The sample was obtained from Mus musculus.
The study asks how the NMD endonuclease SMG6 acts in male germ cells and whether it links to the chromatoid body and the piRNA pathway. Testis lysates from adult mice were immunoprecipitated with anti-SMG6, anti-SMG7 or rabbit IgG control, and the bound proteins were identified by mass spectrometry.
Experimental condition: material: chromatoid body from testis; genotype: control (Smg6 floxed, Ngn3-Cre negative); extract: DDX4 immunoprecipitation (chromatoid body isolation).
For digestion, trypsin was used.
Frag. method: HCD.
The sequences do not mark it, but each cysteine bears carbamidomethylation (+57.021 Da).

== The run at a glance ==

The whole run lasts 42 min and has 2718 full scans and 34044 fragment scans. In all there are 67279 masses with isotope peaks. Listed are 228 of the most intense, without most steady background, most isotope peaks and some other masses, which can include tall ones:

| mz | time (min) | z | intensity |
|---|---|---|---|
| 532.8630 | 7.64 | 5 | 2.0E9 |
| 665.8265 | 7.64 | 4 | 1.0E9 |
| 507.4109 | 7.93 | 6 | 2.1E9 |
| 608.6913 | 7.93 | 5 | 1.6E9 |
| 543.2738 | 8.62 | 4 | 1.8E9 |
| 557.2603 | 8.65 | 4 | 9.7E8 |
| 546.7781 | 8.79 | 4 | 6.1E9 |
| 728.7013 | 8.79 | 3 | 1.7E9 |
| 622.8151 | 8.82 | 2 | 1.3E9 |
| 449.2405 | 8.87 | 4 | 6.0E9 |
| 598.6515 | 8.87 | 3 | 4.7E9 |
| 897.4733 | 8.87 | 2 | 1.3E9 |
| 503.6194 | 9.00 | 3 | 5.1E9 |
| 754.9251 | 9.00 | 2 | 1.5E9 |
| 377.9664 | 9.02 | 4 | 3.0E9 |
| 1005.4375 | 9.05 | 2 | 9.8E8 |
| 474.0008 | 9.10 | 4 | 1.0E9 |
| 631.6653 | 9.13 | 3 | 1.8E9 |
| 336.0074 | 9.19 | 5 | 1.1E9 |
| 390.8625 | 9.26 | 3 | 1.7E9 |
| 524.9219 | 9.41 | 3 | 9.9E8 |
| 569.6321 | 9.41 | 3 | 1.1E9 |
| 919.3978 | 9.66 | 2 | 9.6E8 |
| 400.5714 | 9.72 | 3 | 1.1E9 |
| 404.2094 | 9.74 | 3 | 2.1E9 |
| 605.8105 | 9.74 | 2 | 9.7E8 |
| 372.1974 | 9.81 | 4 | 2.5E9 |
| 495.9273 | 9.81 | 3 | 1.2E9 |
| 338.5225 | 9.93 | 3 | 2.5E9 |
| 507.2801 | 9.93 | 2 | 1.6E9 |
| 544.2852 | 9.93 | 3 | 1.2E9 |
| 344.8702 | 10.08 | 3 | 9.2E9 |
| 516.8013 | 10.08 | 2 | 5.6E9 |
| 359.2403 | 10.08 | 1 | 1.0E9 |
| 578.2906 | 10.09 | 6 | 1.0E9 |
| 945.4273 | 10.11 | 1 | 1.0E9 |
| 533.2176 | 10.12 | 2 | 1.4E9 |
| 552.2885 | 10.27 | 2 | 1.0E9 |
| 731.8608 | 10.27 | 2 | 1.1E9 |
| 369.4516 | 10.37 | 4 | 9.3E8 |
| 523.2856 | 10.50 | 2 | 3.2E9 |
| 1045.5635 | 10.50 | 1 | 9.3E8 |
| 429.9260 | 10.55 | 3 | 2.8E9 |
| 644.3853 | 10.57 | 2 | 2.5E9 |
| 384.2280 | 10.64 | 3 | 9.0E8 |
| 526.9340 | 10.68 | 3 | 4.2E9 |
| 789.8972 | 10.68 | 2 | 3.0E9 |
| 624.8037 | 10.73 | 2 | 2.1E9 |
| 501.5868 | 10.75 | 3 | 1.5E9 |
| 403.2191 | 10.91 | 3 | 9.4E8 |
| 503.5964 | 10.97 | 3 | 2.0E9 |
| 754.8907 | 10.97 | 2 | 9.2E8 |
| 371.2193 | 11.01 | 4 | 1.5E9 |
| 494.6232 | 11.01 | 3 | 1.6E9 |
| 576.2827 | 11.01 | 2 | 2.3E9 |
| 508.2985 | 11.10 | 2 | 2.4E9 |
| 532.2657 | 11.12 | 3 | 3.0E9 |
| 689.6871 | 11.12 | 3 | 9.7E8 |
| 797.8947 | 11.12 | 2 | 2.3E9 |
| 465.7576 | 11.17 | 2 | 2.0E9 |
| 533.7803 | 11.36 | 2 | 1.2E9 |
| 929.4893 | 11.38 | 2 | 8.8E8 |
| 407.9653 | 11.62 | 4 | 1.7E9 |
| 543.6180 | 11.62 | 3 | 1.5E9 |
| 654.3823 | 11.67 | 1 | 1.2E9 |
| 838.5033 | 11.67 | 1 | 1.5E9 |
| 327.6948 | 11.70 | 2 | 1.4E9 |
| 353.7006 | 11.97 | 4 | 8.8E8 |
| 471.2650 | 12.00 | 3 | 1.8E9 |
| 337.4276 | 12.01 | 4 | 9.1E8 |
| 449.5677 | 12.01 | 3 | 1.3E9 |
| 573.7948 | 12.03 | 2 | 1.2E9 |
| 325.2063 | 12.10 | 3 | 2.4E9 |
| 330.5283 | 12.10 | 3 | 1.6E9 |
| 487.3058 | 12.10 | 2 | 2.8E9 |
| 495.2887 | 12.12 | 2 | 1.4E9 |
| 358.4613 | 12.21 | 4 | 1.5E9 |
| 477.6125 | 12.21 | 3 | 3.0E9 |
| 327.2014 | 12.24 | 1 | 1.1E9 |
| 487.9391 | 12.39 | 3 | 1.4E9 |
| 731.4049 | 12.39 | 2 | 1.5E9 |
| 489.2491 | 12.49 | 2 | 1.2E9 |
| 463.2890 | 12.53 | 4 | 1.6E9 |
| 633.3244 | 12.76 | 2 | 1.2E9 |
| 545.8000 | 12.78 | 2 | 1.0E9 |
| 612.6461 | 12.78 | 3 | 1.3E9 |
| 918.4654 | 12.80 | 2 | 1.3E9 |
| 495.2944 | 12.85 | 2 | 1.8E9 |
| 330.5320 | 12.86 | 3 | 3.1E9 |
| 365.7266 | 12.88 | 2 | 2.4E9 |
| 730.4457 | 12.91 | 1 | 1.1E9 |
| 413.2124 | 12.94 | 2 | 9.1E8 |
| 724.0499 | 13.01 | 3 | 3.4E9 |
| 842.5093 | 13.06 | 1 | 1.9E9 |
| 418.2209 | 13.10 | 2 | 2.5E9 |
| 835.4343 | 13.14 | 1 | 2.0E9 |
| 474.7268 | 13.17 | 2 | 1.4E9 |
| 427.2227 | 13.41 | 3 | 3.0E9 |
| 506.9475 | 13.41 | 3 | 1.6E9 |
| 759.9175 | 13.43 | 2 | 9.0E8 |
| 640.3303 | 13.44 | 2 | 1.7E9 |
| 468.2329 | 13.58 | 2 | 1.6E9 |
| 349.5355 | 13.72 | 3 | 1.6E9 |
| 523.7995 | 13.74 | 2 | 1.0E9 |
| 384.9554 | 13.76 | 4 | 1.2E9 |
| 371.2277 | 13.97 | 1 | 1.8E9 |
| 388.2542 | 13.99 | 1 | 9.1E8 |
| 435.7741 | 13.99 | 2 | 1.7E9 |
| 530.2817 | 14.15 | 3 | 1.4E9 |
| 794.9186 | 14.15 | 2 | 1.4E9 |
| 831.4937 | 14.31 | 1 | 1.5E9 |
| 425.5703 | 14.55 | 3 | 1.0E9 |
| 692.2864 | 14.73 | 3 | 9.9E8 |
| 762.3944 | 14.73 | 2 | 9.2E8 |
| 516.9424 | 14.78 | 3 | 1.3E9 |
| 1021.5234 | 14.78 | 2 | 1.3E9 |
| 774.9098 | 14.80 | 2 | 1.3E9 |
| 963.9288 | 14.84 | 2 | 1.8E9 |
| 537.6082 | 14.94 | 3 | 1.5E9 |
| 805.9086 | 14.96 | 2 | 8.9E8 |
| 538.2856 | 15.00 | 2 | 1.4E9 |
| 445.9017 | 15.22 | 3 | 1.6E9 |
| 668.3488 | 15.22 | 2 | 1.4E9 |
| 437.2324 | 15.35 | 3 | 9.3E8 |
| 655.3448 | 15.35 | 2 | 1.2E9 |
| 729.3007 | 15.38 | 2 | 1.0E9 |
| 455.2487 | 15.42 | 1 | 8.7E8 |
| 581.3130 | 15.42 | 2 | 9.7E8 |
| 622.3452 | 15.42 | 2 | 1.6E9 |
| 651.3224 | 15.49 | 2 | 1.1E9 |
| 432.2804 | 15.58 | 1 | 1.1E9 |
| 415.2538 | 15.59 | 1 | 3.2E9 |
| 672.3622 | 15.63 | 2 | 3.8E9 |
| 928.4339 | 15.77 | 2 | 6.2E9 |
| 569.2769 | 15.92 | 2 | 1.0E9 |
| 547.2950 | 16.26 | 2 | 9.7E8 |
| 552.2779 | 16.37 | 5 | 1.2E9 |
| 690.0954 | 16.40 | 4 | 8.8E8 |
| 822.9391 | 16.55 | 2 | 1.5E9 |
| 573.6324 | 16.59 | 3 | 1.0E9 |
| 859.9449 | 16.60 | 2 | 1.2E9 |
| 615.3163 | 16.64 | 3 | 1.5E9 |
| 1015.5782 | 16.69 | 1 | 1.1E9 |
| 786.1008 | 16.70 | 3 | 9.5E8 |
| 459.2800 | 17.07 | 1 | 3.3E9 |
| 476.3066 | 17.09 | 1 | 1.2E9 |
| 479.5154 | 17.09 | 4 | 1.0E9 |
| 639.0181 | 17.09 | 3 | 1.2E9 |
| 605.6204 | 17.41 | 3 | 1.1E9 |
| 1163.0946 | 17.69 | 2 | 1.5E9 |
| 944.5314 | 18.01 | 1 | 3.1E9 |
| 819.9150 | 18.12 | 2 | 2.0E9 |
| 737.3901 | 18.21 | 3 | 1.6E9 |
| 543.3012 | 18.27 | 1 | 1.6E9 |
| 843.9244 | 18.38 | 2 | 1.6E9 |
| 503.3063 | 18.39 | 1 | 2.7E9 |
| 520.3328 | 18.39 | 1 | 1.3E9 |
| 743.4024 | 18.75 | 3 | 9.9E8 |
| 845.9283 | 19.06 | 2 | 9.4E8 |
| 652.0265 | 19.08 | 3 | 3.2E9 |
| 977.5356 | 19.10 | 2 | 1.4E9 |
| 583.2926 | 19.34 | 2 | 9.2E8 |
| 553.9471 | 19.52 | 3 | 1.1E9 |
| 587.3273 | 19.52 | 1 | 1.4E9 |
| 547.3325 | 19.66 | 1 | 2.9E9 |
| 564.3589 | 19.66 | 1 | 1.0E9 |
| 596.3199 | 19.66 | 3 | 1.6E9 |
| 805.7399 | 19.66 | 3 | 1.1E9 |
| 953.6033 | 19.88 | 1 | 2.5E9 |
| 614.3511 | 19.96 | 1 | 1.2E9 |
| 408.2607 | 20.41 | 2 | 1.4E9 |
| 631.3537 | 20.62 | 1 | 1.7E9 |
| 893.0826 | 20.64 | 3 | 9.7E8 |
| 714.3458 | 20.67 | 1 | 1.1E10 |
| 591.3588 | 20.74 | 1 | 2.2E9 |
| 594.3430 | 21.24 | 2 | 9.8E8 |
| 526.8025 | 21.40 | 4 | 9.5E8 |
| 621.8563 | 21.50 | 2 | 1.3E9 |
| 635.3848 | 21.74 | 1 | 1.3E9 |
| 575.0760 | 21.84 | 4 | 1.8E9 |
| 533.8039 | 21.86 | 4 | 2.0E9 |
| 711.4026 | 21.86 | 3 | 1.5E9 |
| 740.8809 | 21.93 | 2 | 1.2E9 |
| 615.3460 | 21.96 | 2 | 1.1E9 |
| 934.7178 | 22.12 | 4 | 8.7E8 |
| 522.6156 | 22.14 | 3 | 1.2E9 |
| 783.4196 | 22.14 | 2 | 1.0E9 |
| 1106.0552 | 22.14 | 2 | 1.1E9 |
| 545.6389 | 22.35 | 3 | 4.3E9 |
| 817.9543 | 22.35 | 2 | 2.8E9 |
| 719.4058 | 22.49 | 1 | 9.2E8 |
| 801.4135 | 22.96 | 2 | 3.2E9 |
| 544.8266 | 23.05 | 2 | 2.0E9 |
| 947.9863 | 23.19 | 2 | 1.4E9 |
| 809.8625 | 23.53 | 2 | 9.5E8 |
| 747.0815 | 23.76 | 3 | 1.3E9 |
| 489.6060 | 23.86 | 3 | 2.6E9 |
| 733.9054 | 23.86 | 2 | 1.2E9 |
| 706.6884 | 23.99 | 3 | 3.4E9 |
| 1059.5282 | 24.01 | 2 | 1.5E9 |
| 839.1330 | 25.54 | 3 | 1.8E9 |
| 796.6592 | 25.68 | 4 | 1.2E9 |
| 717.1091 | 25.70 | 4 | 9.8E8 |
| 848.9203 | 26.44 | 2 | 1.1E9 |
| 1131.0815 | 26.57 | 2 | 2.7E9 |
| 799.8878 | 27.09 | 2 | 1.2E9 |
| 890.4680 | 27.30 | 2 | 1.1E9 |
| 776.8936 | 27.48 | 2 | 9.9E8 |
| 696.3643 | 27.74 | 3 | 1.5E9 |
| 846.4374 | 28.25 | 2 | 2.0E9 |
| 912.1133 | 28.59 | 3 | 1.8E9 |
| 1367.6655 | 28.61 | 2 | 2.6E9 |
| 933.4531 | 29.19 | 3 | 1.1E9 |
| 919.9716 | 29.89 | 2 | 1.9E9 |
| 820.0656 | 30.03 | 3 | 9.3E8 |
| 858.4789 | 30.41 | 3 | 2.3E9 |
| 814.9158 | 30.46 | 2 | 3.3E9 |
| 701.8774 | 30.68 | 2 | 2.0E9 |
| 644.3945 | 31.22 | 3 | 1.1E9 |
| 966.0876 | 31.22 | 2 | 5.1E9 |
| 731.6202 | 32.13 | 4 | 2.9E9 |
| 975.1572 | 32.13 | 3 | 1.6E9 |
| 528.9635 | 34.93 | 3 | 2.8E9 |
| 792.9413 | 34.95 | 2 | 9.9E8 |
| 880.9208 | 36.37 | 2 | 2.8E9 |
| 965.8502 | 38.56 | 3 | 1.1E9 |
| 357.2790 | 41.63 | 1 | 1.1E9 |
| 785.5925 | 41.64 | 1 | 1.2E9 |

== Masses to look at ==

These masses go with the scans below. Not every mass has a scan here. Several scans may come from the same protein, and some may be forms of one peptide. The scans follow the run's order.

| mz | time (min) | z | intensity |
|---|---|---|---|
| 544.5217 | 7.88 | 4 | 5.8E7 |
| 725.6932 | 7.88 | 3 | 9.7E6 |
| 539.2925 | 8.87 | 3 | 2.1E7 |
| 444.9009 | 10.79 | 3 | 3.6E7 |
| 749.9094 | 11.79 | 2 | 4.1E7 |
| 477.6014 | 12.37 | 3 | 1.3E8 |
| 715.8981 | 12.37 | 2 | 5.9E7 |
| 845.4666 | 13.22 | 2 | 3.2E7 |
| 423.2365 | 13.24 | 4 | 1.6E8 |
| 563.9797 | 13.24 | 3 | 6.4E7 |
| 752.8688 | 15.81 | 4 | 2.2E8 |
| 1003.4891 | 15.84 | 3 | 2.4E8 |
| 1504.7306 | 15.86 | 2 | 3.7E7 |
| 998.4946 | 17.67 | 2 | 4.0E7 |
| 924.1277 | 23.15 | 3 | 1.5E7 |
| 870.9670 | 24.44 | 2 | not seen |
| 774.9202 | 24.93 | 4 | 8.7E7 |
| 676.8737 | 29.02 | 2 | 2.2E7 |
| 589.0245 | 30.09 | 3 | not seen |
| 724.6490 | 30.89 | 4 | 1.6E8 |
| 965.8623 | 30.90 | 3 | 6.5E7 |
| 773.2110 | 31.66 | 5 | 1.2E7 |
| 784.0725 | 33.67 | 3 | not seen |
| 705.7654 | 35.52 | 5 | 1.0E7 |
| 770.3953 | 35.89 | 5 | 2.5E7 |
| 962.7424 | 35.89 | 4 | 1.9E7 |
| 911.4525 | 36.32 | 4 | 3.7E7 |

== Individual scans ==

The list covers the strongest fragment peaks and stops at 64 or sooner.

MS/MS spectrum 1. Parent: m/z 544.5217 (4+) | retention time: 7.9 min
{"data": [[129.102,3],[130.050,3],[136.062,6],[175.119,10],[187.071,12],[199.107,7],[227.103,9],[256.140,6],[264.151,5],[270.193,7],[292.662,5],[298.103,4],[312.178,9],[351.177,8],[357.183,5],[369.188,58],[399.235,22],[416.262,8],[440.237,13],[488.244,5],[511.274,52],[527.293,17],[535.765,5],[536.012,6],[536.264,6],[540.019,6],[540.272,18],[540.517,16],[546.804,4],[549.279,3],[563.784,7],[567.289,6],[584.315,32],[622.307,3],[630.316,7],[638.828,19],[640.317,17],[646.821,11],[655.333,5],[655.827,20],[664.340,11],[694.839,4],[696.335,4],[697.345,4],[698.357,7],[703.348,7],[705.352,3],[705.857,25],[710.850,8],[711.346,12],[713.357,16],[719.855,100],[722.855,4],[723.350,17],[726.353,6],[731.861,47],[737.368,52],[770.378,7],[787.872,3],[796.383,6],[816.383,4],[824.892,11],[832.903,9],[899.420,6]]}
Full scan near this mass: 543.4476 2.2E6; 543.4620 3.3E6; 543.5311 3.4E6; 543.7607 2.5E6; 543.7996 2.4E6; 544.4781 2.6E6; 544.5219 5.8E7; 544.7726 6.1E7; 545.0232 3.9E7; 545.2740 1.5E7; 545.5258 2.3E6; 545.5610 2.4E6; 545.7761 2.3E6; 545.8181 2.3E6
Best candidate: RLEQGEGEARPSQPEAQHR
Estimated confidence: 0.99
Protein: Golgin subfamily A member 4 (Golga4, Q91VW5)
Peak assignments: b13++ = 719.855, y6++ = 369.188, y6+ = 737.368, y4+ = 511.274, y13++ = 731.861, b5+ = 584.315, b3+ = 399.235, b12++ = 655.827, y11++ = 638.828, y5+ = 640.317, b4+ = 527.293, y13-NH3++ = 723.350, b6+ = 713.357, y3+ = 440.237, b13-NH3++ = 711.346, internal GE = 187.071, b12-H2O++ = 646.821, y15++ = 824.892, y1+ = 175.119, b15++ = 832.903, internal PE = 227.103, y2+ = 312.178, b13-H2O++ = 710.850, y11-NH3++ = 630.316, y12++ = 703.348, internal PE-CO = 199.107, b10++ = 563.784, b7+ = 770.378, b2+ = 270.193, y14++ = 796.383, precursor-H2O++++ = 540.019, y4++ = 256.140, b8+ = 899.420, b5-NH3+ = 567.289, b4++ = 264.151, b5++ = 292.662, b6++ = 357.183, y13+++ = 488.244, y13-H2O++ = 722.855, b6-NH3+ = 696.335, y15-NH3++ = 816.383, y12-NH3++ = 694.839, y14-NH3++ = 787.872, y5-H2O+ = 622.307

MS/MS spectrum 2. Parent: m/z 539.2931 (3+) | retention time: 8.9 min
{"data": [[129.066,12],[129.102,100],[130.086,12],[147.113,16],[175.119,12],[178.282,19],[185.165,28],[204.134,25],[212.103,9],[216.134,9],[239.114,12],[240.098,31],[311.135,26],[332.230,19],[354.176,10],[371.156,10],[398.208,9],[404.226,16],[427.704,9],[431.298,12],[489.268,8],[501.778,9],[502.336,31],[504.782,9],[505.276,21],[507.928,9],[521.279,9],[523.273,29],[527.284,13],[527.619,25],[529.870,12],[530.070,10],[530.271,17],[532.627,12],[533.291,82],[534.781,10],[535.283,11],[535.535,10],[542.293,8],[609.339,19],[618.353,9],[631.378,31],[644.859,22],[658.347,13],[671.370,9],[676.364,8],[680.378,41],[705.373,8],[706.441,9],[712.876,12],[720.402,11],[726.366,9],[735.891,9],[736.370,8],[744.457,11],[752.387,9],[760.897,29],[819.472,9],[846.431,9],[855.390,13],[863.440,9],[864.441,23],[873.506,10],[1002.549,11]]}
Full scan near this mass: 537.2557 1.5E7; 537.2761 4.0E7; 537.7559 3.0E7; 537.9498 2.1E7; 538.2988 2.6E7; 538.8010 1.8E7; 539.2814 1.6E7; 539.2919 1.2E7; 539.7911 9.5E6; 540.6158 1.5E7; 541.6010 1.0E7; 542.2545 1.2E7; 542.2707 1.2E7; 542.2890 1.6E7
Best candidate: QQAASKEELEAVKGK
Estimated confidence: 0.99
Protein: Isoform 3 of Rab GTPase-activating protein 1-like (Rabgap1l, A6H6A9-3) (or a close relative)
Peak assignments: y1-H2O+ = 129.102, precursor-H2O+++ = 533.291, y13++ = 680.378, y5+ = 502.336, b2-NH3+ = 240.098, y6+ = 631.378, b3-NH3+ = 311.135, y2+ = 204.134, y12++ = 644.859, y11++ = 609.339, y3+ = 332.230, y1+ = 147.113, b8-NH3+ = 855.390, y4+ = 431.298, y1-NH3+ = 130.086, b2-H2O+ = 239.114, y9+ = 1002.549, y7+ = 744.457, y8+ = 873.506, internal SK = 216.134, y13-H2O++ = 671.370, b8-H2O++ = 427.704, y14-NH3++ = 735.891, y9++ = 501.778

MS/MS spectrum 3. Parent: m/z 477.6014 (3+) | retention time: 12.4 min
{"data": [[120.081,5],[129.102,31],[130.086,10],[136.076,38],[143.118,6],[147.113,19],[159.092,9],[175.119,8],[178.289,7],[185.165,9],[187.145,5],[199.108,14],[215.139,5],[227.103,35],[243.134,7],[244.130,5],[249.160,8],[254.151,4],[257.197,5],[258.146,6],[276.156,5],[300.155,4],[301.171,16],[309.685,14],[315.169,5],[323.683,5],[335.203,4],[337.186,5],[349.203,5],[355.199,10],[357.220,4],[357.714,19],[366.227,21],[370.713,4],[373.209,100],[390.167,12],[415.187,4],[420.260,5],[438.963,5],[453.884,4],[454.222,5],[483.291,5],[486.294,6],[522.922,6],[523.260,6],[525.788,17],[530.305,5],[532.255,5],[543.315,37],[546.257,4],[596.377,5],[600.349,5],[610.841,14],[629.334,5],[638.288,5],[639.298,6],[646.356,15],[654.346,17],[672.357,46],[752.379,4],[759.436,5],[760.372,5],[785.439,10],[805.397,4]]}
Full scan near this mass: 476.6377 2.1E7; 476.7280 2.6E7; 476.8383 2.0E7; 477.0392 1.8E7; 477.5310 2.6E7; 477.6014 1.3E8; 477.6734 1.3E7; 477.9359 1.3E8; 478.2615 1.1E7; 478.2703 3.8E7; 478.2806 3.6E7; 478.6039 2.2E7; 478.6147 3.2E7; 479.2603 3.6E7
Best candidate: KKPEYLEGLPEK
Estimated confidence: 0.99
Protein: Glutathione S-transferase Mu 2 (Gstm2, P15626)
Peak assignments: y3+ = 373.209, y6+ = 672.357, immonium Y = 136.076, y5+ = 543.315, internal PE = 227.103, b2++ = 129.102, y1+ = 147.113, y6-H2O+ = 654.346, b5+ = 646.356, internal PE-CO = 199.108, internal PEY = 390.167, y1-NH3+ = 130.086, y3-H2O+ = 355.199, y7+ = 785.439, internal LE = 243.134, y2-H2O+ = 258.146, y4+ = 486.294, y2+ = 276.156, b5-NH3++ = 315.169, internal LE-CO = 215.139, b4+ = 483.291, b6+ = 759.436, b2+ = 257.197, b5++ = 323.683, b5-NH3+ = 629.334, internal LEG = 300.155

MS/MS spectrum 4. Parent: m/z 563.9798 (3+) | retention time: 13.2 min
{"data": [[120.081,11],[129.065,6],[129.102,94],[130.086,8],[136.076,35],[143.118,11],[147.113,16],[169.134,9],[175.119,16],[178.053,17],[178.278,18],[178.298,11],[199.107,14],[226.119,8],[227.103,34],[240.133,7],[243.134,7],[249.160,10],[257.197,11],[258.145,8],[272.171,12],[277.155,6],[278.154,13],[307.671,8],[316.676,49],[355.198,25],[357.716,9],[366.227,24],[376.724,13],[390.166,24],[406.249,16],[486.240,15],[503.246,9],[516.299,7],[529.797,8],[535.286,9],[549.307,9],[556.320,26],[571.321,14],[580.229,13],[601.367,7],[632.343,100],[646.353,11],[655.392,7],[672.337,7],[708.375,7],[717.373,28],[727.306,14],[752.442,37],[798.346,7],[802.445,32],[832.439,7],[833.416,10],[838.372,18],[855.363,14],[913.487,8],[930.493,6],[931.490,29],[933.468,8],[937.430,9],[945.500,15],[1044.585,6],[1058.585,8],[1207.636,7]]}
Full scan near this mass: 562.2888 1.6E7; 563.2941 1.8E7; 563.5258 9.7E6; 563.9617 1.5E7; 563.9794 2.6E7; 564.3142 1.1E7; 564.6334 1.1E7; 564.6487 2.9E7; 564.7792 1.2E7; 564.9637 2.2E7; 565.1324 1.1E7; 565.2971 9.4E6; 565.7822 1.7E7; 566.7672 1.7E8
Relative to scan 3, the neutral mass is about 259.14 Da heavier. Recurring here: scan 3's b2+, b2++, b5+ and y1+. Shifted by that mass: that scan's y2+ to 535.286 (y4+ here), y3+ to 632.343 (y5+ here), y5+ to 802.445 (y7+ here), y6+ to 931.490 (y8+ here), y7+ to 1044.585 (y9+ here).
Best candidate: KKPEYLEGLPEKMK
Estimated confidence: 0.99
Protein: Glutathione S-transferase Mu 2 (Gstm2, P15626)
Peak assignments: y5+ = 632.343, b2++ = 129.102, y5++ = 316.676, immonium Y = 136.076, internal PE = 227.103, y7+ = 802.445, y8+ = 931.490, y12++ = 717.373, internal KPE = 355.198, internal PEY = 390.166, y3+ = 406.249, y1+ = 147.113, internal PEKM = 486.240, b8+ = 945.500, internal PE-CO = 199.107, y2+ = 278.154, b5+ = 646.353, b2+ = 257.197, internal YL-CO = 249.160, y4+ = 535.286, internal PEYL = 503.246, y1-NH3+ = 130.086, y8-H2O+ = 913.487, b9++ = 529.797, b9+ = 1058.585, y5-H2O++ = 307.671, internal EK = 258.145, internal EK-H2O = 240.133, y12-H2O++ = 708.375, y10+ = 1207.636, internal LE = 243.134, y9+ = 1044.585, internal YL = 277.155

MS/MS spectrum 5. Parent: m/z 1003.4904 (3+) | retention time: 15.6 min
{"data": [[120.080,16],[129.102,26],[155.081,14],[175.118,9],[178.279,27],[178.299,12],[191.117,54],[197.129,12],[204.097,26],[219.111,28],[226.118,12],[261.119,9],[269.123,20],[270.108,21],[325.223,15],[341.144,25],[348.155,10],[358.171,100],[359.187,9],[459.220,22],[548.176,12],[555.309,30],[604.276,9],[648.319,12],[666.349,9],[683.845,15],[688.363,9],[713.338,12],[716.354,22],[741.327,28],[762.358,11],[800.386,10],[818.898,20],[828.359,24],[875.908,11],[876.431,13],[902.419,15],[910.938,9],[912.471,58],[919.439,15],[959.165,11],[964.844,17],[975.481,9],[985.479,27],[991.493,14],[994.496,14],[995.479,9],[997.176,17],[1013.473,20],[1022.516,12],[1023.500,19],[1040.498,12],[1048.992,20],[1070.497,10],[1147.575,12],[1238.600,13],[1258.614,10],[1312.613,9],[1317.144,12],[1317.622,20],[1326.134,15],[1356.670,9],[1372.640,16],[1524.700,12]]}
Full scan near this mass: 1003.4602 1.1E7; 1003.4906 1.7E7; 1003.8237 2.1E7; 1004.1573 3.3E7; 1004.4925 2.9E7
Best candidate: AFEGQAHSGKGPAGVELNSMQPVKETPGNA
Estimated confidence: 0.99
Protein: Solute carrier family 2, facilitated glucose transporter member 3 (Slc2a3, P32037)
Peak assignments: y4+ = 358.171, y9+ = 912.471, a2+ = 191.117, internal PVKET = 555.309, b7+ = 741.327, b2+ = 219.111, a10+ = 985.479, y2+ = 204.097, y4-NH3+ = 341.144, b8+ = 828.359, y7+ = 716.354, y5+ = 459.220, b10+ = 1013.473, b26-NH3++ = 1317.622, internal PGN = 269.123, b21++ = 1048.992, b17++ = 818.898, y10-NH3+ = 1023.500, immonium F = 120.080, y13+ = 1372.640, internal PVK = 325.223, b19++ = 919.439, b26++ = 1326.134, internal GP = 155.081, b13+ = 1238.600, internal PV = 197.129, a7+ = 713.338, b26-H2O++ = 1317.144, y10-H2O+ = 1022.516, b14++ = 648.319, internal QP = 226.118, b16++ = 762.358, y12+ = 1258.614, b11+ = 1070.497, b3+ = 348.155, b19-NH3++ = 910.938, b10-H2O+ = 995.479, y3+ = 261.119, b6+ = 604.276

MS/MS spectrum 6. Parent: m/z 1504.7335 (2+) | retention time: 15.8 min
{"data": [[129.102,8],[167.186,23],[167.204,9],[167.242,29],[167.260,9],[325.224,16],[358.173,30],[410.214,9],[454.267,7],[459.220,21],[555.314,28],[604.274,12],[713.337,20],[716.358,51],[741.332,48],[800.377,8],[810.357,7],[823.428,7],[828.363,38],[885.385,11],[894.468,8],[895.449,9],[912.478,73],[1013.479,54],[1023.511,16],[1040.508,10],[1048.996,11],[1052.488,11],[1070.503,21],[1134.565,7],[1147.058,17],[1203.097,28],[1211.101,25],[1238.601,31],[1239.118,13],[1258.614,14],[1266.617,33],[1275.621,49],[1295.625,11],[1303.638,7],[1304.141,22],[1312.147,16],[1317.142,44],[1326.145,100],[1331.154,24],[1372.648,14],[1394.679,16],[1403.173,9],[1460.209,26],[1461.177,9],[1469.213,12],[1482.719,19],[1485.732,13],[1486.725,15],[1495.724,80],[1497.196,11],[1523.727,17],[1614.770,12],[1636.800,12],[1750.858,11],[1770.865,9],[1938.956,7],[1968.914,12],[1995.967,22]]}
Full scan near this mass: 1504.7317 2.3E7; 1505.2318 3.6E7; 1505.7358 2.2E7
The same neutral mass as scan 5, at another charge and at about the same time. The peaks in common include scan 5's b21++, b26++, y4+, y5+, y7+, y9+, y12+ and y13+.
Best candidate: AFEGQAHSGKGPAGVELNSMQPVKETPGNA
Estimated confidence: 0.99
Protein: Solute carrier family 2, facilitated glucose transporter member 3 (Slc2a3, P32037)
Peak assignments: b26++ = 1326.145, precursor-H2O++ = 1495.724, y9+ = 912.478, b10+ = 1013.479, y7+ = 716.358, b25++ = 1275.621, b7+ = 741.332, b26-H2O++ = 1317.142, b8+ = 828.363, b25-H2O++ = 1266.617, b13+ = 1238.601, y4+ = 358.173, y24++ = 1203.097, internal PVKET = 555.314, b29++ = 1460.209, b24++ = 1211.101, y27++ = 1331.154, y20+ = 1995.967, b11+ = 1070.503, y5+ = 459.220, a7+ = 713.337, b16+ = 1523.727, b23++ = 1147.058, b15+ = 1394.679, y10-NH3+ = 1023.511, internal PVK = 325.224, y14+ isotope = 1486.725, y13+ = 1372.648, y12+ = 1258.614, y14+ = 1485.732, b6+ = 604.274, y15+ = 1614.770, b17+ = 1636.800, y29++ = 1469.213, b20+ = 1968.914, b11-H2O+ = 1052.488, b18+ = 1750.858, b14+ = 1295.625, b21++ = 1048.996, b9+ = 885.385, b28++ = 1403.173, y17+ = 1770.865, internal HSGK = 410.214, y9-NH3+ = 895.449, y9-H2O+ = 894.468, y23++ = 1134.565, internal PVKE = 454.267, y19+ = 1938.956, b8-H2O+ = 810.357

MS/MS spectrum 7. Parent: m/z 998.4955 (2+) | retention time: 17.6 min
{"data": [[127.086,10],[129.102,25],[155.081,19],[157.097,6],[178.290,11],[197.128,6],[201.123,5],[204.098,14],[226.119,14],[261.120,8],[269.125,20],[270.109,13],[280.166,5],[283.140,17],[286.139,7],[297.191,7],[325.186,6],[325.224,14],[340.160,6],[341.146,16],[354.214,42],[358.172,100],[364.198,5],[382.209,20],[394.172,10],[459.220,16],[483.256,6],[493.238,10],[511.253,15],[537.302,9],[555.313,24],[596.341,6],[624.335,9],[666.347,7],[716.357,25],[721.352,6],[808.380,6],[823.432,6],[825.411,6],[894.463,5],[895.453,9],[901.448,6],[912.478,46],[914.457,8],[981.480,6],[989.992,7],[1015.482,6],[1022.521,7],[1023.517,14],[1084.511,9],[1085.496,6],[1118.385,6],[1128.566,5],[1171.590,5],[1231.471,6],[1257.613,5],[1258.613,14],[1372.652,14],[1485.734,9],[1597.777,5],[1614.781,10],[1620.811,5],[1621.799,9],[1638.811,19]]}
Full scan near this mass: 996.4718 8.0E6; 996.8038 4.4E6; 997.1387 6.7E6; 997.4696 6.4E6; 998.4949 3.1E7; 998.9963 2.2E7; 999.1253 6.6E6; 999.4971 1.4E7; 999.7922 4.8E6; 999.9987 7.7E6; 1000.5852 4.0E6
Against scan 5, this peptide measures about 1012.47 Da lighter. Recurring here: scan 5's y2+, y3+, y4+, y5+, y7+, y9+, y12+ and y13+.
Best candidate: GPAGVELNSMQPVKETPGNA
Estimated confidence: 0.99
Protein: Solute carrier family 2, facilitated glucose transporter member 3 (Slc2a3, P32037)
Peak assignments: y4+ = 358.172, y9+ = 912.478, a5+ = 354.214, y7+ = 716.357, internal GV-CO = 129.102, internal PVKET = 555.313, internal PGN = 269.125, b5+ = 382.209, b2+ = 155.081, b16+ = 1638.811, b4+ = 283.140, y5+ = 459.220, y4-NH3+ = 341.146, b6+ = 511.253, b3+ = 226.119, y10-NH3+ = 1023.517, y2+ = 204.098, internal PVK = 325.224, y12+ = 1258.613, y13+ = 1372.652, y15+ = 1614.781, a2+ = 127.086, b6-H2O+ = 493.238, b7+ = 624.335, y9-NH3+ = 895.453, b16-NH3+ = 1621.799, b11+ = 1084.511, y14+ = 1485.734, y3+ = 261.120, y10-H2O+ = 1022.521, internal GVE = 286.139, a7+ = 596.341, b9+ = 825.411, internal QPV = 325.186, b8-NH3+ = 721.352, b9-NH3+ = 808.380, y4-H2O+ = 340.160, internal GV = 157.097, a6+ = 483.256, internal PV = 197.128, y9-H2O+ = 894.463, b5-H2O+ = 364.198, b16-H2O+ = 1620.811

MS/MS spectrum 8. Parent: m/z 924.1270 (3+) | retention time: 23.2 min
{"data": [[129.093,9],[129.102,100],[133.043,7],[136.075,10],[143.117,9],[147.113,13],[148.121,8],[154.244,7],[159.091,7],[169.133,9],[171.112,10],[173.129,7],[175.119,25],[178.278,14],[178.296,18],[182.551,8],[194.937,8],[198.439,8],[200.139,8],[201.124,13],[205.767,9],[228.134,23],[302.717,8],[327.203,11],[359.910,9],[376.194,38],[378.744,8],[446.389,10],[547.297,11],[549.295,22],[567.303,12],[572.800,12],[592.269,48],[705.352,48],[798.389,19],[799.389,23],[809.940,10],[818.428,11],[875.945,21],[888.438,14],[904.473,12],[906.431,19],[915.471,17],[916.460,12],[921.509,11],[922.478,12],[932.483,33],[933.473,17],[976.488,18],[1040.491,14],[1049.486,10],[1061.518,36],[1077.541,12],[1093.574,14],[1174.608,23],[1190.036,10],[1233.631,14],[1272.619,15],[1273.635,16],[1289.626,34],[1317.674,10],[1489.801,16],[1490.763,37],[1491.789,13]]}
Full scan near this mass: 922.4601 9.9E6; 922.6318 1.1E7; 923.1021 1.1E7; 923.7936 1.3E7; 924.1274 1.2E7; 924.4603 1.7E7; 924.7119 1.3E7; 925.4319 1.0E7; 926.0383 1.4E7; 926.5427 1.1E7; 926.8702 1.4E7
Best candidate: VAMKHPSAVTACNLDLENLITDSNR with an M+1 precursor
Estimated confidence: 0.99
Protein: Coatomer subunit gamma-2 (Copg2, Q9QXK3)
Peak assignments: y6+ = 705.352, y5+ = 592.269, y3+ = 376.194, y9+ = 1061.518, y11+ = 1289.626, y8+ = 932.483, y1+ = 175.119, y10+ = 1174.608, internal NL = 228.134, b5-H2O+ = 549.295, b15++ = 798.389, b18++ = 976.488, y8-NH3+ = 915.471, y11-NH3+ = 1272.619, b11+ = 1093.574, internal VT = 201.124, b9-NH3+ = 904.473, b5+ = 567.303, y7+ = 818.428, b11++ = 547.297, b9+ = 921.509, b2+ = 171.112, a2+ = 143.117, internal NL-CO = 200.139, immonium C(cam) = 133.043, internal VT-CO = 173.129

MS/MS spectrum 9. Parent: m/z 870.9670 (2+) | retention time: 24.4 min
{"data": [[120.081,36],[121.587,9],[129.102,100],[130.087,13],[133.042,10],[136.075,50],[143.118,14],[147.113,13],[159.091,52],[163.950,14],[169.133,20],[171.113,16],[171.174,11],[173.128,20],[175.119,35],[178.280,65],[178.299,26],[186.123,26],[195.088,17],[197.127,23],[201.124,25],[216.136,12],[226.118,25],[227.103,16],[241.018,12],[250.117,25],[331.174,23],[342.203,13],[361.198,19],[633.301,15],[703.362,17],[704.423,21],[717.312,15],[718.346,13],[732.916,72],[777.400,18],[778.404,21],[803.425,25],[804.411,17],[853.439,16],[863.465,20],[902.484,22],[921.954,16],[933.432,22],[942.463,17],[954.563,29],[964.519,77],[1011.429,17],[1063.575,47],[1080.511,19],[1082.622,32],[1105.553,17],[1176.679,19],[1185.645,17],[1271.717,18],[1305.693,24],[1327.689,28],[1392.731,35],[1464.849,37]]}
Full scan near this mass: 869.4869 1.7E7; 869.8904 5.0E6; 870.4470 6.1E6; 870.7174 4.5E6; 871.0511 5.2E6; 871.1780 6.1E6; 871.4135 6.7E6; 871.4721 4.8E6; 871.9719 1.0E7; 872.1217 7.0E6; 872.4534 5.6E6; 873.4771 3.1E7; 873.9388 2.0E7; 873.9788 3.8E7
Best candidate: GKYSELVTAFQTLQR
Estimated confidence: 0.99
Protein: Golgin subfamily A member 4 (Golga4, Q91VW5)
Peak assignments: y8+ = 964.519, immonium Y = 136.075, y9+ = 1063.575, immonium F = 120.081, y12+ = 1392.731, y1+ = 175.119, b2+ = 186.123, y11+ = 1305.693, b3-H2O+ = 331.174, y13++ = 778.404, y7+ = 863.465, y10+ = 1176.679, b7+ = 777.400

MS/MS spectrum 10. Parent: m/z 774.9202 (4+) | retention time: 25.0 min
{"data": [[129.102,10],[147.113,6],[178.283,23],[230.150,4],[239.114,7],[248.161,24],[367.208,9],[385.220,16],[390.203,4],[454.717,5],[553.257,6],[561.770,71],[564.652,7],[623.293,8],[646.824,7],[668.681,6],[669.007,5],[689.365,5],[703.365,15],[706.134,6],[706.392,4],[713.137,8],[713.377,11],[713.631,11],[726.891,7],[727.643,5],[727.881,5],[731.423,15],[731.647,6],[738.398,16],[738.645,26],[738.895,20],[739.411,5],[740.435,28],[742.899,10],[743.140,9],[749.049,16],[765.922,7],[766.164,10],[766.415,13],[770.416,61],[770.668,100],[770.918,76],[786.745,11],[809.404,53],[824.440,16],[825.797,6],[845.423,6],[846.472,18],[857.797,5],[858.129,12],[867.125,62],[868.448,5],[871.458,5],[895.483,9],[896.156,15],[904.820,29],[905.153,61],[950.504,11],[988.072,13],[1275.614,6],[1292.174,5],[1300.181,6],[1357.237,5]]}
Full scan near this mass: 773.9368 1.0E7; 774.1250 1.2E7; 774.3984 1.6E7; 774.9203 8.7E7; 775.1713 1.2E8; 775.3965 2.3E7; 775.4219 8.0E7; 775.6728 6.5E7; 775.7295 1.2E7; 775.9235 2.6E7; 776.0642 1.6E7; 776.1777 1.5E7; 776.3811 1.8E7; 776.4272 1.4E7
Best candidate: unidentified

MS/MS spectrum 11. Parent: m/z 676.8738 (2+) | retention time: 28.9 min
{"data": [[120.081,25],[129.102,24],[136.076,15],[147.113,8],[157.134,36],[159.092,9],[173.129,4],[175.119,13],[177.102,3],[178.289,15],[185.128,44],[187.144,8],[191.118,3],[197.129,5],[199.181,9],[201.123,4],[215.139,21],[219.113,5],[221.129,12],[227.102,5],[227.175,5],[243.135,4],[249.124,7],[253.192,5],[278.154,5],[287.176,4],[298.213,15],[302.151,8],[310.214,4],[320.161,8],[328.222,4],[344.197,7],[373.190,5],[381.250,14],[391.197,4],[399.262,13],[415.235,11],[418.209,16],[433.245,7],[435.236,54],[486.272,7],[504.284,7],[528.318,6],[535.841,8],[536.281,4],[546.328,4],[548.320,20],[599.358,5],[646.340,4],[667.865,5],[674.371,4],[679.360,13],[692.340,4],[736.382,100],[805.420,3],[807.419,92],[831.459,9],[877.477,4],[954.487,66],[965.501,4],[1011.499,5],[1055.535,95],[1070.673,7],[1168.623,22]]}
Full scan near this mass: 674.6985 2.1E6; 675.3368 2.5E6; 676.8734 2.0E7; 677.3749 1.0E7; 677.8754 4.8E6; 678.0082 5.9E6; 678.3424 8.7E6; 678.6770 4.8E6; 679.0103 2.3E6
Best candidate: ALITFAGMIPYR
Estimated confidence: 0.99
Protein: Nuclear pore complex protein Nup93 (Nup93, Q8BJ71)
Peak assignments: y6+ = 736.382, y9+ = 1055.535, y7+ = 807.419, y8+ = 954.487, y3+ = 435.236, b2+ = 185.128, a2+ = 157.134, immonium F = 120.081, y10+ = 1168.623, internal IT = 215.139, y4+ = 548.320, y3-NH3+ = 418.209, b3+ = 298.213, immonium Y = 136.076, b4-H2O+ = 381.250, b4+ = 399.262, y5+ = 679.360, y1+ = 175.119, internal TF-CO = 221.129, internal LI-CO = 199.181, internal TFA = 320.161, internal IT-CO = 187.144, internal GMI = 302.151, internal ITFA = 433.245, internal TF = 249.124, b5-H2O+ = 528.318, internal LI = 227.175, internal IT-H2O = 197.129, b6-H2O+ = 599.358, precursor-H2O++ = 667.865, internal AGMI = 373.190, internal FA = 219.113, b5+ = 546.328, internal LIT-H2O = 310.214, internal LIT = 328.222, internal FA-CO = 191.118

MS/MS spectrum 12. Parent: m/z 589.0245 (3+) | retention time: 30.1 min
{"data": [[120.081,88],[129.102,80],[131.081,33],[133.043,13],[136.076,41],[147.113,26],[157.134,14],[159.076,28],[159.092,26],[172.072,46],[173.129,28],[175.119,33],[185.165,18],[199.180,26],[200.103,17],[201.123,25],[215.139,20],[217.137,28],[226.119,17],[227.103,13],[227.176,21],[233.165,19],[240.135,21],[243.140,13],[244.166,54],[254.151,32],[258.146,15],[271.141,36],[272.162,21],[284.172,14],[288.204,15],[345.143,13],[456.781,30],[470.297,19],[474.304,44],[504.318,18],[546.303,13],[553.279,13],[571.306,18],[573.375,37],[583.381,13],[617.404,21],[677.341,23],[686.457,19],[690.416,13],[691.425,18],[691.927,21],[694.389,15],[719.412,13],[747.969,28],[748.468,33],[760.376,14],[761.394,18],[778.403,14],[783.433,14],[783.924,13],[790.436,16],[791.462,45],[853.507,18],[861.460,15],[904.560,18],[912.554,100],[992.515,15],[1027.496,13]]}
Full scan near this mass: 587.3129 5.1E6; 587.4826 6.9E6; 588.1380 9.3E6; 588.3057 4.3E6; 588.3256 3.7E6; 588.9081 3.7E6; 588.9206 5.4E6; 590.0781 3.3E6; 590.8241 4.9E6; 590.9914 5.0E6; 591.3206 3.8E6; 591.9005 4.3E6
Best candidate: GNVLLEKVPEIVSVLR
Estimated confidence: 0.99
Protein: Maestro heat-like repeat-containing protein family member 1 (Mroh1, E0CZ22)
Peak assignments: y8+ = 912.554, b2+ = 172.072, y4+ = 474.304, y5+ = 573.375, b3+ = 271.141, y13++ isotope = 748.468, y1+ = 175.119, y8++ = 456.781, y13++ = 747.969, y12++ isotope = 691.927, y6+ = 686.457, internal LEKV = 470.297, b8+ = 853.507, y12++ = 691.425, y2+ = 288.204

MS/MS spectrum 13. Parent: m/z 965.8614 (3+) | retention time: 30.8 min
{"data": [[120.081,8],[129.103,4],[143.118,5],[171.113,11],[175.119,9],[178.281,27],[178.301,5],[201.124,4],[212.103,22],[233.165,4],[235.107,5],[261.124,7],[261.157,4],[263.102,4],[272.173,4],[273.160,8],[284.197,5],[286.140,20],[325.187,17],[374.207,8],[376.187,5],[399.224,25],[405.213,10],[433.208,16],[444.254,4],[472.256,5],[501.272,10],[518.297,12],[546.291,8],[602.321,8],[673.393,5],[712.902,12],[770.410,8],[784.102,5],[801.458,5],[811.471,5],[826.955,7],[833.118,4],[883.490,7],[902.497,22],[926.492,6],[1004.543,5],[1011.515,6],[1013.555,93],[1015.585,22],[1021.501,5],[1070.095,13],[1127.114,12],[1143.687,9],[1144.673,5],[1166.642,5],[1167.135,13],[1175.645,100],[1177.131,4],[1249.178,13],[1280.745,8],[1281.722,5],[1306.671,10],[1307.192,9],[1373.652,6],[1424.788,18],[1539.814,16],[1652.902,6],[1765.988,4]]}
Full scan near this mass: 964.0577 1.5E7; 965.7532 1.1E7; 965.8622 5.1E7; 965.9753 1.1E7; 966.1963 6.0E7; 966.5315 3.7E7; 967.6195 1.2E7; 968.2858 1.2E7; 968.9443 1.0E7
Best candidate: LGLDFPNLPYLIDGSHKITQSNAILR
Estimated confidence: 0.99
Protein: Glutathione S-transferase Mu 2 (Gstm2, P15626) (or a close relative)
Peak assignments: y21++ = 1175.645, y18++ = 1013.555, b4+ = 399.224, y9+ = 1015.585, y8+ = 902.497, internal PN = 212.103, internal GLD = 286.140, y13+ = 1424.788, internal PNL = 325.187, y14+ = 1539.814, internal GLDF = 433.208, y22++ = 1249.178, y21-NH3++ = 1167.135, y19++ = 1070.095, y13++ = 712.902, y20++ = 1127.114, a5+ = 518.297, b2+ = 171.113, y23++ = 1306.671, y1+ = 175.119, y10+ = 1143.687, internal LPY = 374.207, b5+ = 546.291, y14++ = 770.410, internal PYLID = 602.321, immonium F = 120.081, y11+ = 1280.745, y15++ = 826.955, internal PY = 261.124, y16++ = 883.490, y15+ = 1652.902, internal LDF = 376.187, internal DF-CO = 235.107, y18-H2O++ = 1004.543, y21-H2O++ = 1166.642, a2+ = 143.118, internal FPNL = 472.256, y7+ = 801.458, b3+ = 284.197, y6+ = 673.393, internal DF = 263.102, y16+ = 1765.988

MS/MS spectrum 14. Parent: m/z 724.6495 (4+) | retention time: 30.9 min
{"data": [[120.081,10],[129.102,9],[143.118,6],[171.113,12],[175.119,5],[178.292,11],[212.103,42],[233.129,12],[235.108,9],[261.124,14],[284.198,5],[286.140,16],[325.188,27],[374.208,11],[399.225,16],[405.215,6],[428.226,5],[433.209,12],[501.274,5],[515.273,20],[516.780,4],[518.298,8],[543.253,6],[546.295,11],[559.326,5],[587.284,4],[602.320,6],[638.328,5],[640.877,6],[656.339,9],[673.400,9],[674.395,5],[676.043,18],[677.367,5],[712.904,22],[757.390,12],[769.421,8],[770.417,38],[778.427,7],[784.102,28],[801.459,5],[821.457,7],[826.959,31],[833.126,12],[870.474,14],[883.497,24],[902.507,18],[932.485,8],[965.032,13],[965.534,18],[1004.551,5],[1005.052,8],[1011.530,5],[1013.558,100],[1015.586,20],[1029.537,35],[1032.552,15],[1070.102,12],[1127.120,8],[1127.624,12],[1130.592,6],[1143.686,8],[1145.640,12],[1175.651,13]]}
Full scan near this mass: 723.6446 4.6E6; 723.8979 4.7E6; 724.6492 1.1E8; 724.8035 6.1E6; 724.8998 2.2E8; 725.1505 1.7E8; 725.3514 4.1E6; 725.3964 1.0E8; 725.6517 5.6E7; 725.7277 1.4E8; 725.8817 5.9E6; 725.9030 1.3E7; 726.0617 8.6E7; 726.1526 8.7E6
Same neutral mass as scan 13, in a different charge state and at about the same time. The peaks in common include that scan's y13++, y14++, y15++, y16++, y18++, y19++, y20++ and y21++.
Best candidate: LGLDFPNLPYLIDGSHKITQSNAILR
Estimated confidence: 0.99
Protein: Glutathione S-transferase Mu 2 (Gstm2, P15626) (or a close relative)
Peak assignments: y18++ = 1013.558, internal PN = 212.103, y14++ = 770.417, y15++ = 826.959, y21+++ = 784.102, internal PNL = 325.188, y16++ = 883.497, y13++ = 712.904, y9+ = 1015.586, y8+ = 902.507, y17++ isotope = 965.534, y18+++ = 676.043, b4+ = 399.225, internal GLD = 286.140, b8+ = 870.474, internal PY = 261.124, y17++ = 965.032, y21++ = 1175.651, b7+ = 757.390, internal GLDF = 433.209, y19++ = 1070.102, y22+++ = 833.126, y20++ isotope = 1127.624, internal PY-CO = 233.129, b2+ = 171.113, b5+ = 546.295, internal LPY = 374.208, immonium F = 120.081, y6+ = 673.400, y18-NH3++ = 1005.052, a5+ = 518.298, b17-NH3++ = 932.485, y20++ = 1127.120, y10+ = 1143.686, internal PYLID = 602.320, b10+ = 1130.592, a2+ = 143.118, y11++ = 640.877, y7+ = 801.459, y1+ = 175.119, y18-H2O++ = 1004.551, b3+ = 284.198

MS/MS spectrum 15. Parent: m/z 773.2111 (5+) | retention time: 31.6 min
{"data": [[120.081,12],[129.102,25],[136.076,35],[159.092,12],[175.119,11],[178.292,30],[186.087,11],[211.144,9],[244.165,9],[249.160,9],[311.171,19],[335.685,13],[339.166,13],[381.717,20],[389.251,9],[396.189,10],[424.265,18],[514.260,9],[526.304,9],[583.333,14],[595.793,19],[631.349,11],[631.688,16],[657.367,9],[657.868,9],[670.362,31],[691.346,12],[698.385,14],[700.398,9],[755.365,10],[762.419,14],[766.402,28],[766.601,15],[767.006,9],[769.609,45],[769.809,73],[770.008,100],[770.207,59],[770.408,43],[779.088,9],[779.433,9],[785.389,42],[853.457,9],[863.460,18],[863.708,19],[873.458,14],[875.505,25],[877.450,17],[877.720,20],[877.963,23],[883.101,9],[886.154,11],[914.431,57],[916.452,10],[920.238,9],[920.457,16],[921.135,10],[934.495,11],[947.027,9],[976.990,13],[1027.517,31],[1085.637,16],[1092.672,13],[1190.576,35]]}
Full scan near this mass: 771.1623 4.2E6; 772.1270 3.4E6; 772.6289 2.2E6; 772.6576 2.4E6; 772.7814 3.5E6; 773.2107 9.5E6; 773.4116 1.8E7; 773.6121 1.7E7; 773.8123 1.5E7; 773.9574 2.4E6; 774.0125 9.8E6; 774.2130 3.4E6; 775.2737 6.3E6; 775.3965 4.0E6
Best candidate: QGGLGPIRIPLLSDLNHQISKDYGVYLEDSGHTLR
Estimated confidence: 0.90
Protein: Peroxiredoxin-4 (Prdx4, O08807)
Peak assignments: precursor-NH3^5 isotope = 770.008, precursor-NH3^5 = 769.809, precursor-NH3^5 2nd isotope = 770.207, y8+ = 914.431, precursor-H2O^5 = 769.609, precursor-NH3^5 3rd isotope = 770.408, y7+ = 785.389, immonium Y = 136.076, y10+ = 1190.576, y9+ = 1027.517, y6+ = 670.362, b9-NH3+ = 875.505, b8-NH3++ = 381.717, y10++ = 595.793, internal GPIR = 424.265, b11-NH3+ = 1085.637, y5+ = 583.333, b8-NH3+ = 762.419, b4-NH3+ = 339.166, y6++ = 335.685, y17++ = 976.990, b2+ = 186.087, y1+ = 175.119, b5-NH3+ = 396.189, y13++ = 755.365, y3+ = 389.251, y9++ = 514.260, y4+ = 526.304, y23+++ = 883.101, internal PI = 211.144, b18-NH3++ = 947.027

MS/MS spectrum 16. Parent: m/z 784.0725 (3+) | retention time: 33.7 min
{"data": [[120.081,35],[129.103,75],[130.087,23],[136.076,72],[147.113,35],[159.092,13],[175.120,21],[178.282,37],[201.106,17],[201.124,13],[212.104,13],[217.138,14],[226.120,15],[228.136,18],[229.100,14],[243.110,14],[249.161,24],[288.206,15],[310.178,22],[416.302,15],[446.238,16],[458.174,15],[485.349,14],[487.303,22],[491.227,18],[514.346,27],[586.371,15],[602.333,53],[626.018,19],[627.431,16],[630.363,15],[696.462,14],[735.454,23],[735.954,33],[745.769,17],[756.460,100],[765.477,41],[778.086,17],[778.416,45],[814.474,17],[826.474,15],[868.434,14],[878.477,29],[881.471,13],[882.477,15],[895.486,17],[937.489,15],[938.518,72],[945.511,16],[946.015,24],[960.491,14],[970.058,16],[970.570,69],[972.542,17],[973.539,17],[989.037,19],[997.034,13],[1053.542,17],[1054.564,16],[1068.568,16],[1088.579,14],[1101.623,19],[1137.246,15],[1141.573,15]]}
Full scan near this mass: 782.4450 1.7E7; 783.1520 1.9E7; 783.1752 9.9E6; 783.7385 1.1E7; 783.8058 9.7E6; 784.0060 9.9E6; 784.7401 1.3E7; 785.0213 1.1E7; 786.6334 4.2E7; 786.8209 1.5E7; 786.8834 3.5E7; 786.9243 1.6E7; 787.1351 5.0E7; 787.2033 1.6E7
Best candidate: QNMTPQGLQIMVEHLSPWIK
Estimated confidence: 0.90
Protein: Maestro heat-like repeat-containing protein family member 1 (Mroh1, E0CZ22)
Peak assignments: y1-H2O+ = 129.103, y16++ = 938.518, y1+ = 147.113, y1-NH3+ = 130.087, y17++ = 989.037, y18++ = 1054.564, y5+ = 630.363, b4-NH3+ = 458.174, b2+ = 243.110, immonium W = 159.092, y15-NH3++ = 881.471

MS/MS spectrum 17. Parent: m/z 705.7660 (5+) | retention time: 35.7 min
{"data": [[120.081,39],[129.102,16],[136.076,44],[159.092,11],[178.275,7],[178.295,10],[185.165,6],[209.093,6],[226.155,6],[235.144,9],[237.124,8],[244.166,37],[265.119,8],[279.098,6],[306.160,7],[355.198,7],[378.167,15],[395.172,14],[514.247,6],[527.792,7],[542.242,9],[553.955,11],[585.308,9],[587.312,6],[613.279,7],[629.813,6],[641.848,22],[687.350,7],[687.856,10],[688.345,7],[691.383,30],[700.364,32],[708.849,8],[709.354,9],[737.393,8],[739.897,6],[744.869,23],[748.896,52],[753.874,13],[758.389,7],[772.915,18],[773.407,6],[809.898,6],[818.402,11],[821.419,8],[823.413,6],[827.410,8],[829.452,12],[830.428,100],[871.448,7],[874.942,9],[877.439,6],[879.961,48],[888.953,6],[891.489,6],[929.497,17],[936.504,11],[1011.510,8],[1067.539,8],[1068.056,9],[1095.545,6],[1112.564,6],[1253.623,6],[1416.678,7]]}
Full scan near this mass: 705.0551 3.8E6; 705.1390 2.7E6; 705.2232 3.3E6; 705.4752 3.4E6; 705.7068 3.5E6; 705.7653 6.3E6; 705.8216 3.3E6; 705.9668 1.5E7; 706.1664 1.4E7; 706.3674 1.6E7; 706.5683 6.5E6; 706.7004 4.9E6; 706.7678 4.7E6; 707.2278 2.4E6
Best candidate: QPWFAGNKVTYVDFLVYDVLDQHRIFEPK
Estimated confidence: 0.90
Protein: Glutathione S-transferase Mu 2 (Gstm2, P15626)
Peak assignments: y13++ = 830.428, y12++ = 748.896, y14++ = 879.961, immonium Y = 136.076, immonium F = 120.081, y2+ = 244.166, y11++ = 691.383, b13-H2O++ = 744.869, y10++ = 641.848, y1-H2O+ = 129.102, internal YVD = 378.167, b3-NH3+ = 395.172, b13++ = 753.874, immonium W = 159.092, y15++ = 936.504, b14-H2O++ = 818.402, y13+++ = 553.955, b12-H2O++ isotope = 687.856, b15-H2O++ = 874.942, y9++ = 585.308, b4-NH3+ = 542.242, internal TY-CO = 237.124, internal TY = 265.119, b9-NH3+ = 1011.510, b14++ = 827.410, y13-H2O++ = 821.419, y8++ = 527.792, y14-NH3++ = 871.448, b5-NH3+ = 613.279, b12-H2O++ = 687.350, y3-H2O+ = 355.198, y12-H2O++ = 739.897, internal YD = 279.098, y2-H2O+ = 226.155, b2-NH3+ = 209.093

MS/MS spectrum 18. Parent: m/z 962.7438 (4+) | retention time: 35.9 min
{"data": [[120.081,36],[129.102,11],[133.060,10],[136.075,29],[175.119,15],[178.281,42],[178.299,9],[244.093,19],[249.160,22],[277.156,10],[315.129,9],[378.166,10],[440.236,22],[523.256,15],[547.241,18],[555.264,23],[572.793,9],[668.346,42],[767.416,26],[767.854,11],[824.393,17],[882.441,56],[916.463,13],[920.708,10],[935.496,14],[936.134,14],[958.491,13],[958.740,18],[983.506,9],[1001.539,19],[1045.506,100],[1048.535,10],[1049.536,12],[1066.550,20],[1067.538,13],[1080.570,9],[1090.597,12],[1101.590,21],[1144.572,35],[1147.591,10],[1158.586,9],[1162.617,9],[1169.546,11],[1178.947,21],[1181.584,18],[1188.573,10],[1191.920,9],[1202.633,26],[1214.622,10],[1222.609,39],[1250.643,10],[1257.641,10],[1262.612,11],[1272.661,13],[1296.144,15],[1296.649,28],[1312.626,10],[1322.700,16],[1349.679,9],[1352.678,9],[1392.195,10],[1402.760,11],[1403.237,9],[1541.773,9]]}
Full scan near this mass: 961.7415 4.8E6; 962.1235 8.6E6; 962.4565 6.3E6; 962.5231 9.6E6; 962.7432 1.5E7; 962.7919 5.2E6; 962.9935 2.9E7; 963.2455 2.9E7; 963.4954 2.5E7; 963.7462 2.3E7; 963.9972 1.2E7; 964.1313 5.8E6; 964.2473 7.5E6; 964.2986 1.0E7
Best candidate: LYSEFLGKQPWFAGNKVTYVDFLVYDVLDQHR
Estimated confidence: 0.90
Protein: Glutathione S-transferase Mu 2 (Gstm2, P15626)
Peak assignments: y8+ = 1045.506, y7+ = 882.441, y5+ = 668.346, b21++ = 1222.609, immonium F = 120.081, y9+ = 1144.572, immonium Y = 136.075, b22++ isotope = 1296.649, y6+ = 767.416, y4+ = 555.264, y3+ = 440.236, a2+ = 249.160, b9+ = 1066.550, internal DQ = 244.093, precursor-NH3++++ isotope = 958.740, y8++ = 523.256, b22++ = 1296.144, y1+ = 175.119, precursor-NH3++++ = 958.491, b9-NH3+ = 1049.536, b2+ = 277.156, y10+ = 1257.641, internal YVD = 378.166, b9-H2O+ = 1048.535, b11+ = 1349.679, y9++ = 572.793, b23++ = 1352.678, b17++ = 983.506

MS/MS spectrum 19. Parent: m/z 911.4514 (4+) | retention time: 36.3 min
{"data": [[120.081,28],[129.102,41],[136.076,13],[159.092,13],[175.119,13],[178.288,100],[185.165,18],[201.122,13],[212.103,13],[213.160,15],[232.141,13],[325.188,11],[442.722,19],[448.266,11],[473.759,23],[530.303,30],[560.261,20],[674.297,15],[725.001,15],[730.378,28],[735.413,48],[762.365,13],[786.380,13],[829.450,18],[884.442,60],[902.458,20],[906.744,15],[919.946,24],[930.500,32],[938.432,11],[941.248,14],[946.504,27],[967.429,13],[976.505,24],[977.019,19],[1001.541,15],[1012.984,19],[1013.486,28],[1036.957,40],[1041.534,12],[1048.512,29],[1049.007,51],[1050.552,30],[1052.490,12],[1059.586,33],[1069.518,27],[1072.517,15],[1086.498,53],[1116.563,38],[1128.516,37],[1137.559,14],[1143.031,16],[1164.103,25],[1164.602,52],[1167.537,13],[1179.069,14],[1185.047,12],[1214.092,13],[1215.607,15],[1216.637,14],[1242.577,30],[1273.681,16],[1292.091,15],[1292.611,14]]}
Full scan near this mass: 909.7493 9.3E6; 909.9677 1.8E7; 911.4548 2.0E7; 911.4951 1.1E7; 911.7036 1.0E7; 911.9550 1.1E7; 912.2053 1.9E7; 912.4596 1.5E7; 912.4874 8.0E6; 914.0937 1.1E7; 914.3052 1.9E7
Best candidate: IVSGHLQPNLVDLCASVAELDDKSISDMWAMVK with an M+1 precursor
Estimated confidence: 0.90
Protein: Nuclear pore complex protein Nup93 (Nup93, Q8BJ71)
Peak assignments: y19++ isotope = 1049.007, b7+ = 735.413, y1-H2O+ = 129.102, b21++ = 1116.563, y20++ = 1128.516, b10+ = 1059.586, b10++ = 530.303, b20-NH3++ = 1050.552, y22++ = 1242.577, y19++ = 1048.512, y18++ isotope = 1013.486, b9+ = 946.504, y16++ = 919.946, b9++ = 473.759, b17++ = 902.458, y18++ = 1012.984, a2+ = 185.165, b12+ = 1273.681, y23++ = 1292.091, b2+ = 213.160, y10+ = 1167.537, immonium W = 159.092, y8+ = 967.429, y21++ = 1185.047, internal PNL = 325.188, y4+ = 448.266

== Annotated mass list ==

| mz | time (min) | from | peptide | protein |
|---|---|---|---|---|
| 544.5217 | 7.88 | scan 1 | RLEQGEGEARPSQPEAQHR | Golga4 |
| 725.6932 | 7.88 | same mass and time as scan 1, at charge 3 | RLEQGEGEARPSQPEAQHR | Golga4 |
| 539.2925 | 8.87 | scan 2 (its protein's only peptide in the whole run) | QQAASKEELEAVKGK | Rabgap1l (or a close relative) (rests on one peptide) |
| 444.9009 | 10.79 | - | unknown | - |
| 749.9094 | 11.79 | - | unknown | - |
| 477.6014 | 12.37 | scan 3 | KKPEYLEGLPEK | Gstm2 |
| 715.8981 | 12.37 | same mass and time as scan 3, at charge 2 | KKPEYLEGLPEK | Gstm2 |
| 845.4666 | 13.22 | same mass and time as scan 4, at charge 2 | KKPEYLEGLPEKMK | Gstm2 |
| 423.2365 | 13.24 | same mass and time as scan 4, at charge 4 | KKPEYLEGLPEKMK | Gstm2 |
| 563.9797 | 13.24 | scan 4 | KKPEYLEGLPEKMK | Gstm2 |
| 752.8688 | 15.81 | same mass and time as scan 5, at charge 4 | AFEGQAHSGKGPAGVELNSMQPVKETPGNA | Slc2a3 |
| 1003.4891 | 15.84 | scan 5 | AFEGQAHSGKGPAGVELNSMQPVKETPGNA | Slc2a3 |
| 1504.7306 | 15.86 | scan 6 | AFEGQAHSGKGPAGVELNSMQPVKETPGNA | Slc2a3 |
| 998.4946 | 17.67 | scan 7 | GPAGVELNSMQPVKETPGNA | Slc2a3 |
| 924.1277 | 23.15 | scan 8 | VAMKHPSAVTACNLDLENLITDSNR with an M+1 precursor | Copg2 |
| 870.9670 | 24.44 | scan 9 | GKYSELVTAFQTLQR | Golga4 |
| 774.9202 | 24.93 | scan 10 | unknown | - |
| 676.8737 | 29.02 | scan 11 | ALITFAGMIPYR | Nup93 |
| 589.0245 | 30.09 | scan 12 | GNVLLEKVPEIVSVLR | Mroh1 |
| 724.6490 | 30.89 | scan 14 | LGLDFPNLPYLIDGSHKITQSNAILR | Gstm2 (or a close relative) |
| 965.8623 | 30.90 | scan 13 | LGLDFPNLPYLIDGSHKITQSNAILR | Gstm2 (or a close relative) |
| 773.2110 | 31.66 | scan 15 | QGGLGPIRIPLLSDLNHQISKDYGVYLEDSGHTLR | Prdx4 |
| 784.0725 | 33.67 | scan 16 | QNMTPQGLQIMVEHLSPWIK | Mroh1 |
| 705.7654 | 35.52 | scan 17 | QPWFAGNKVTYVDFLVYDVLDQHRIFEPK | Gstm2 |
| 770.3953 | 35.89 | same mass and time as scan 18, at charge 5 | LYSEFLGKQPWFAGNKVTYVDFLVYDVLDQHR | Gstm2 |
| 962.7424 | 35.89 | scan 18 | LYSEFLGKQPWFAGNKVTYVDFLVYDVLDQHR | Gstm2 |
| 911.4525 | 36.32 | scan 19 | IVSGHLQPNLVDLCASVAELDDKSISDMWAMVK with an M+1 precursor | Nup93 |

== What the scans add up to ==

- Scans 1 and 9: 2 peptides of Golgin subfamily A member 4 (Golga4, Q91VW5). These scans cover residues 176-190 and 1769-1787 of its 2238 residues.
- Scans 3, 4, 13, 14, 17 and 18: 5 peptides of Glutathione S-transferase Mu 2 (Gstm2, P15626). These scans cover residues 53-78 and 123-173 of its 218 residues. 1 of the peptides could also come from a close relative.
- Scans 5, 6 and 7: 2 peptides of Solute carrier family 2, facilitated glucose transporter member 3 (Slc2a3, P32037). These scans cover residues 464-493 of its 493 residues.
- Scans 11 and 19: 2 peptides of Nuclear pore complex protein Nup93 (Nup93, Q8BJ71). These scans cover residues 196-228 and 791-802 of its 819 residues.
- Scans 12 and 16: 2 peptides of Maestro heat-like repeat-containing protein family member 1 (Mroh1, E0CZ22). These scans cover residues 909-928 and 1084-1099 of its 1640 residues.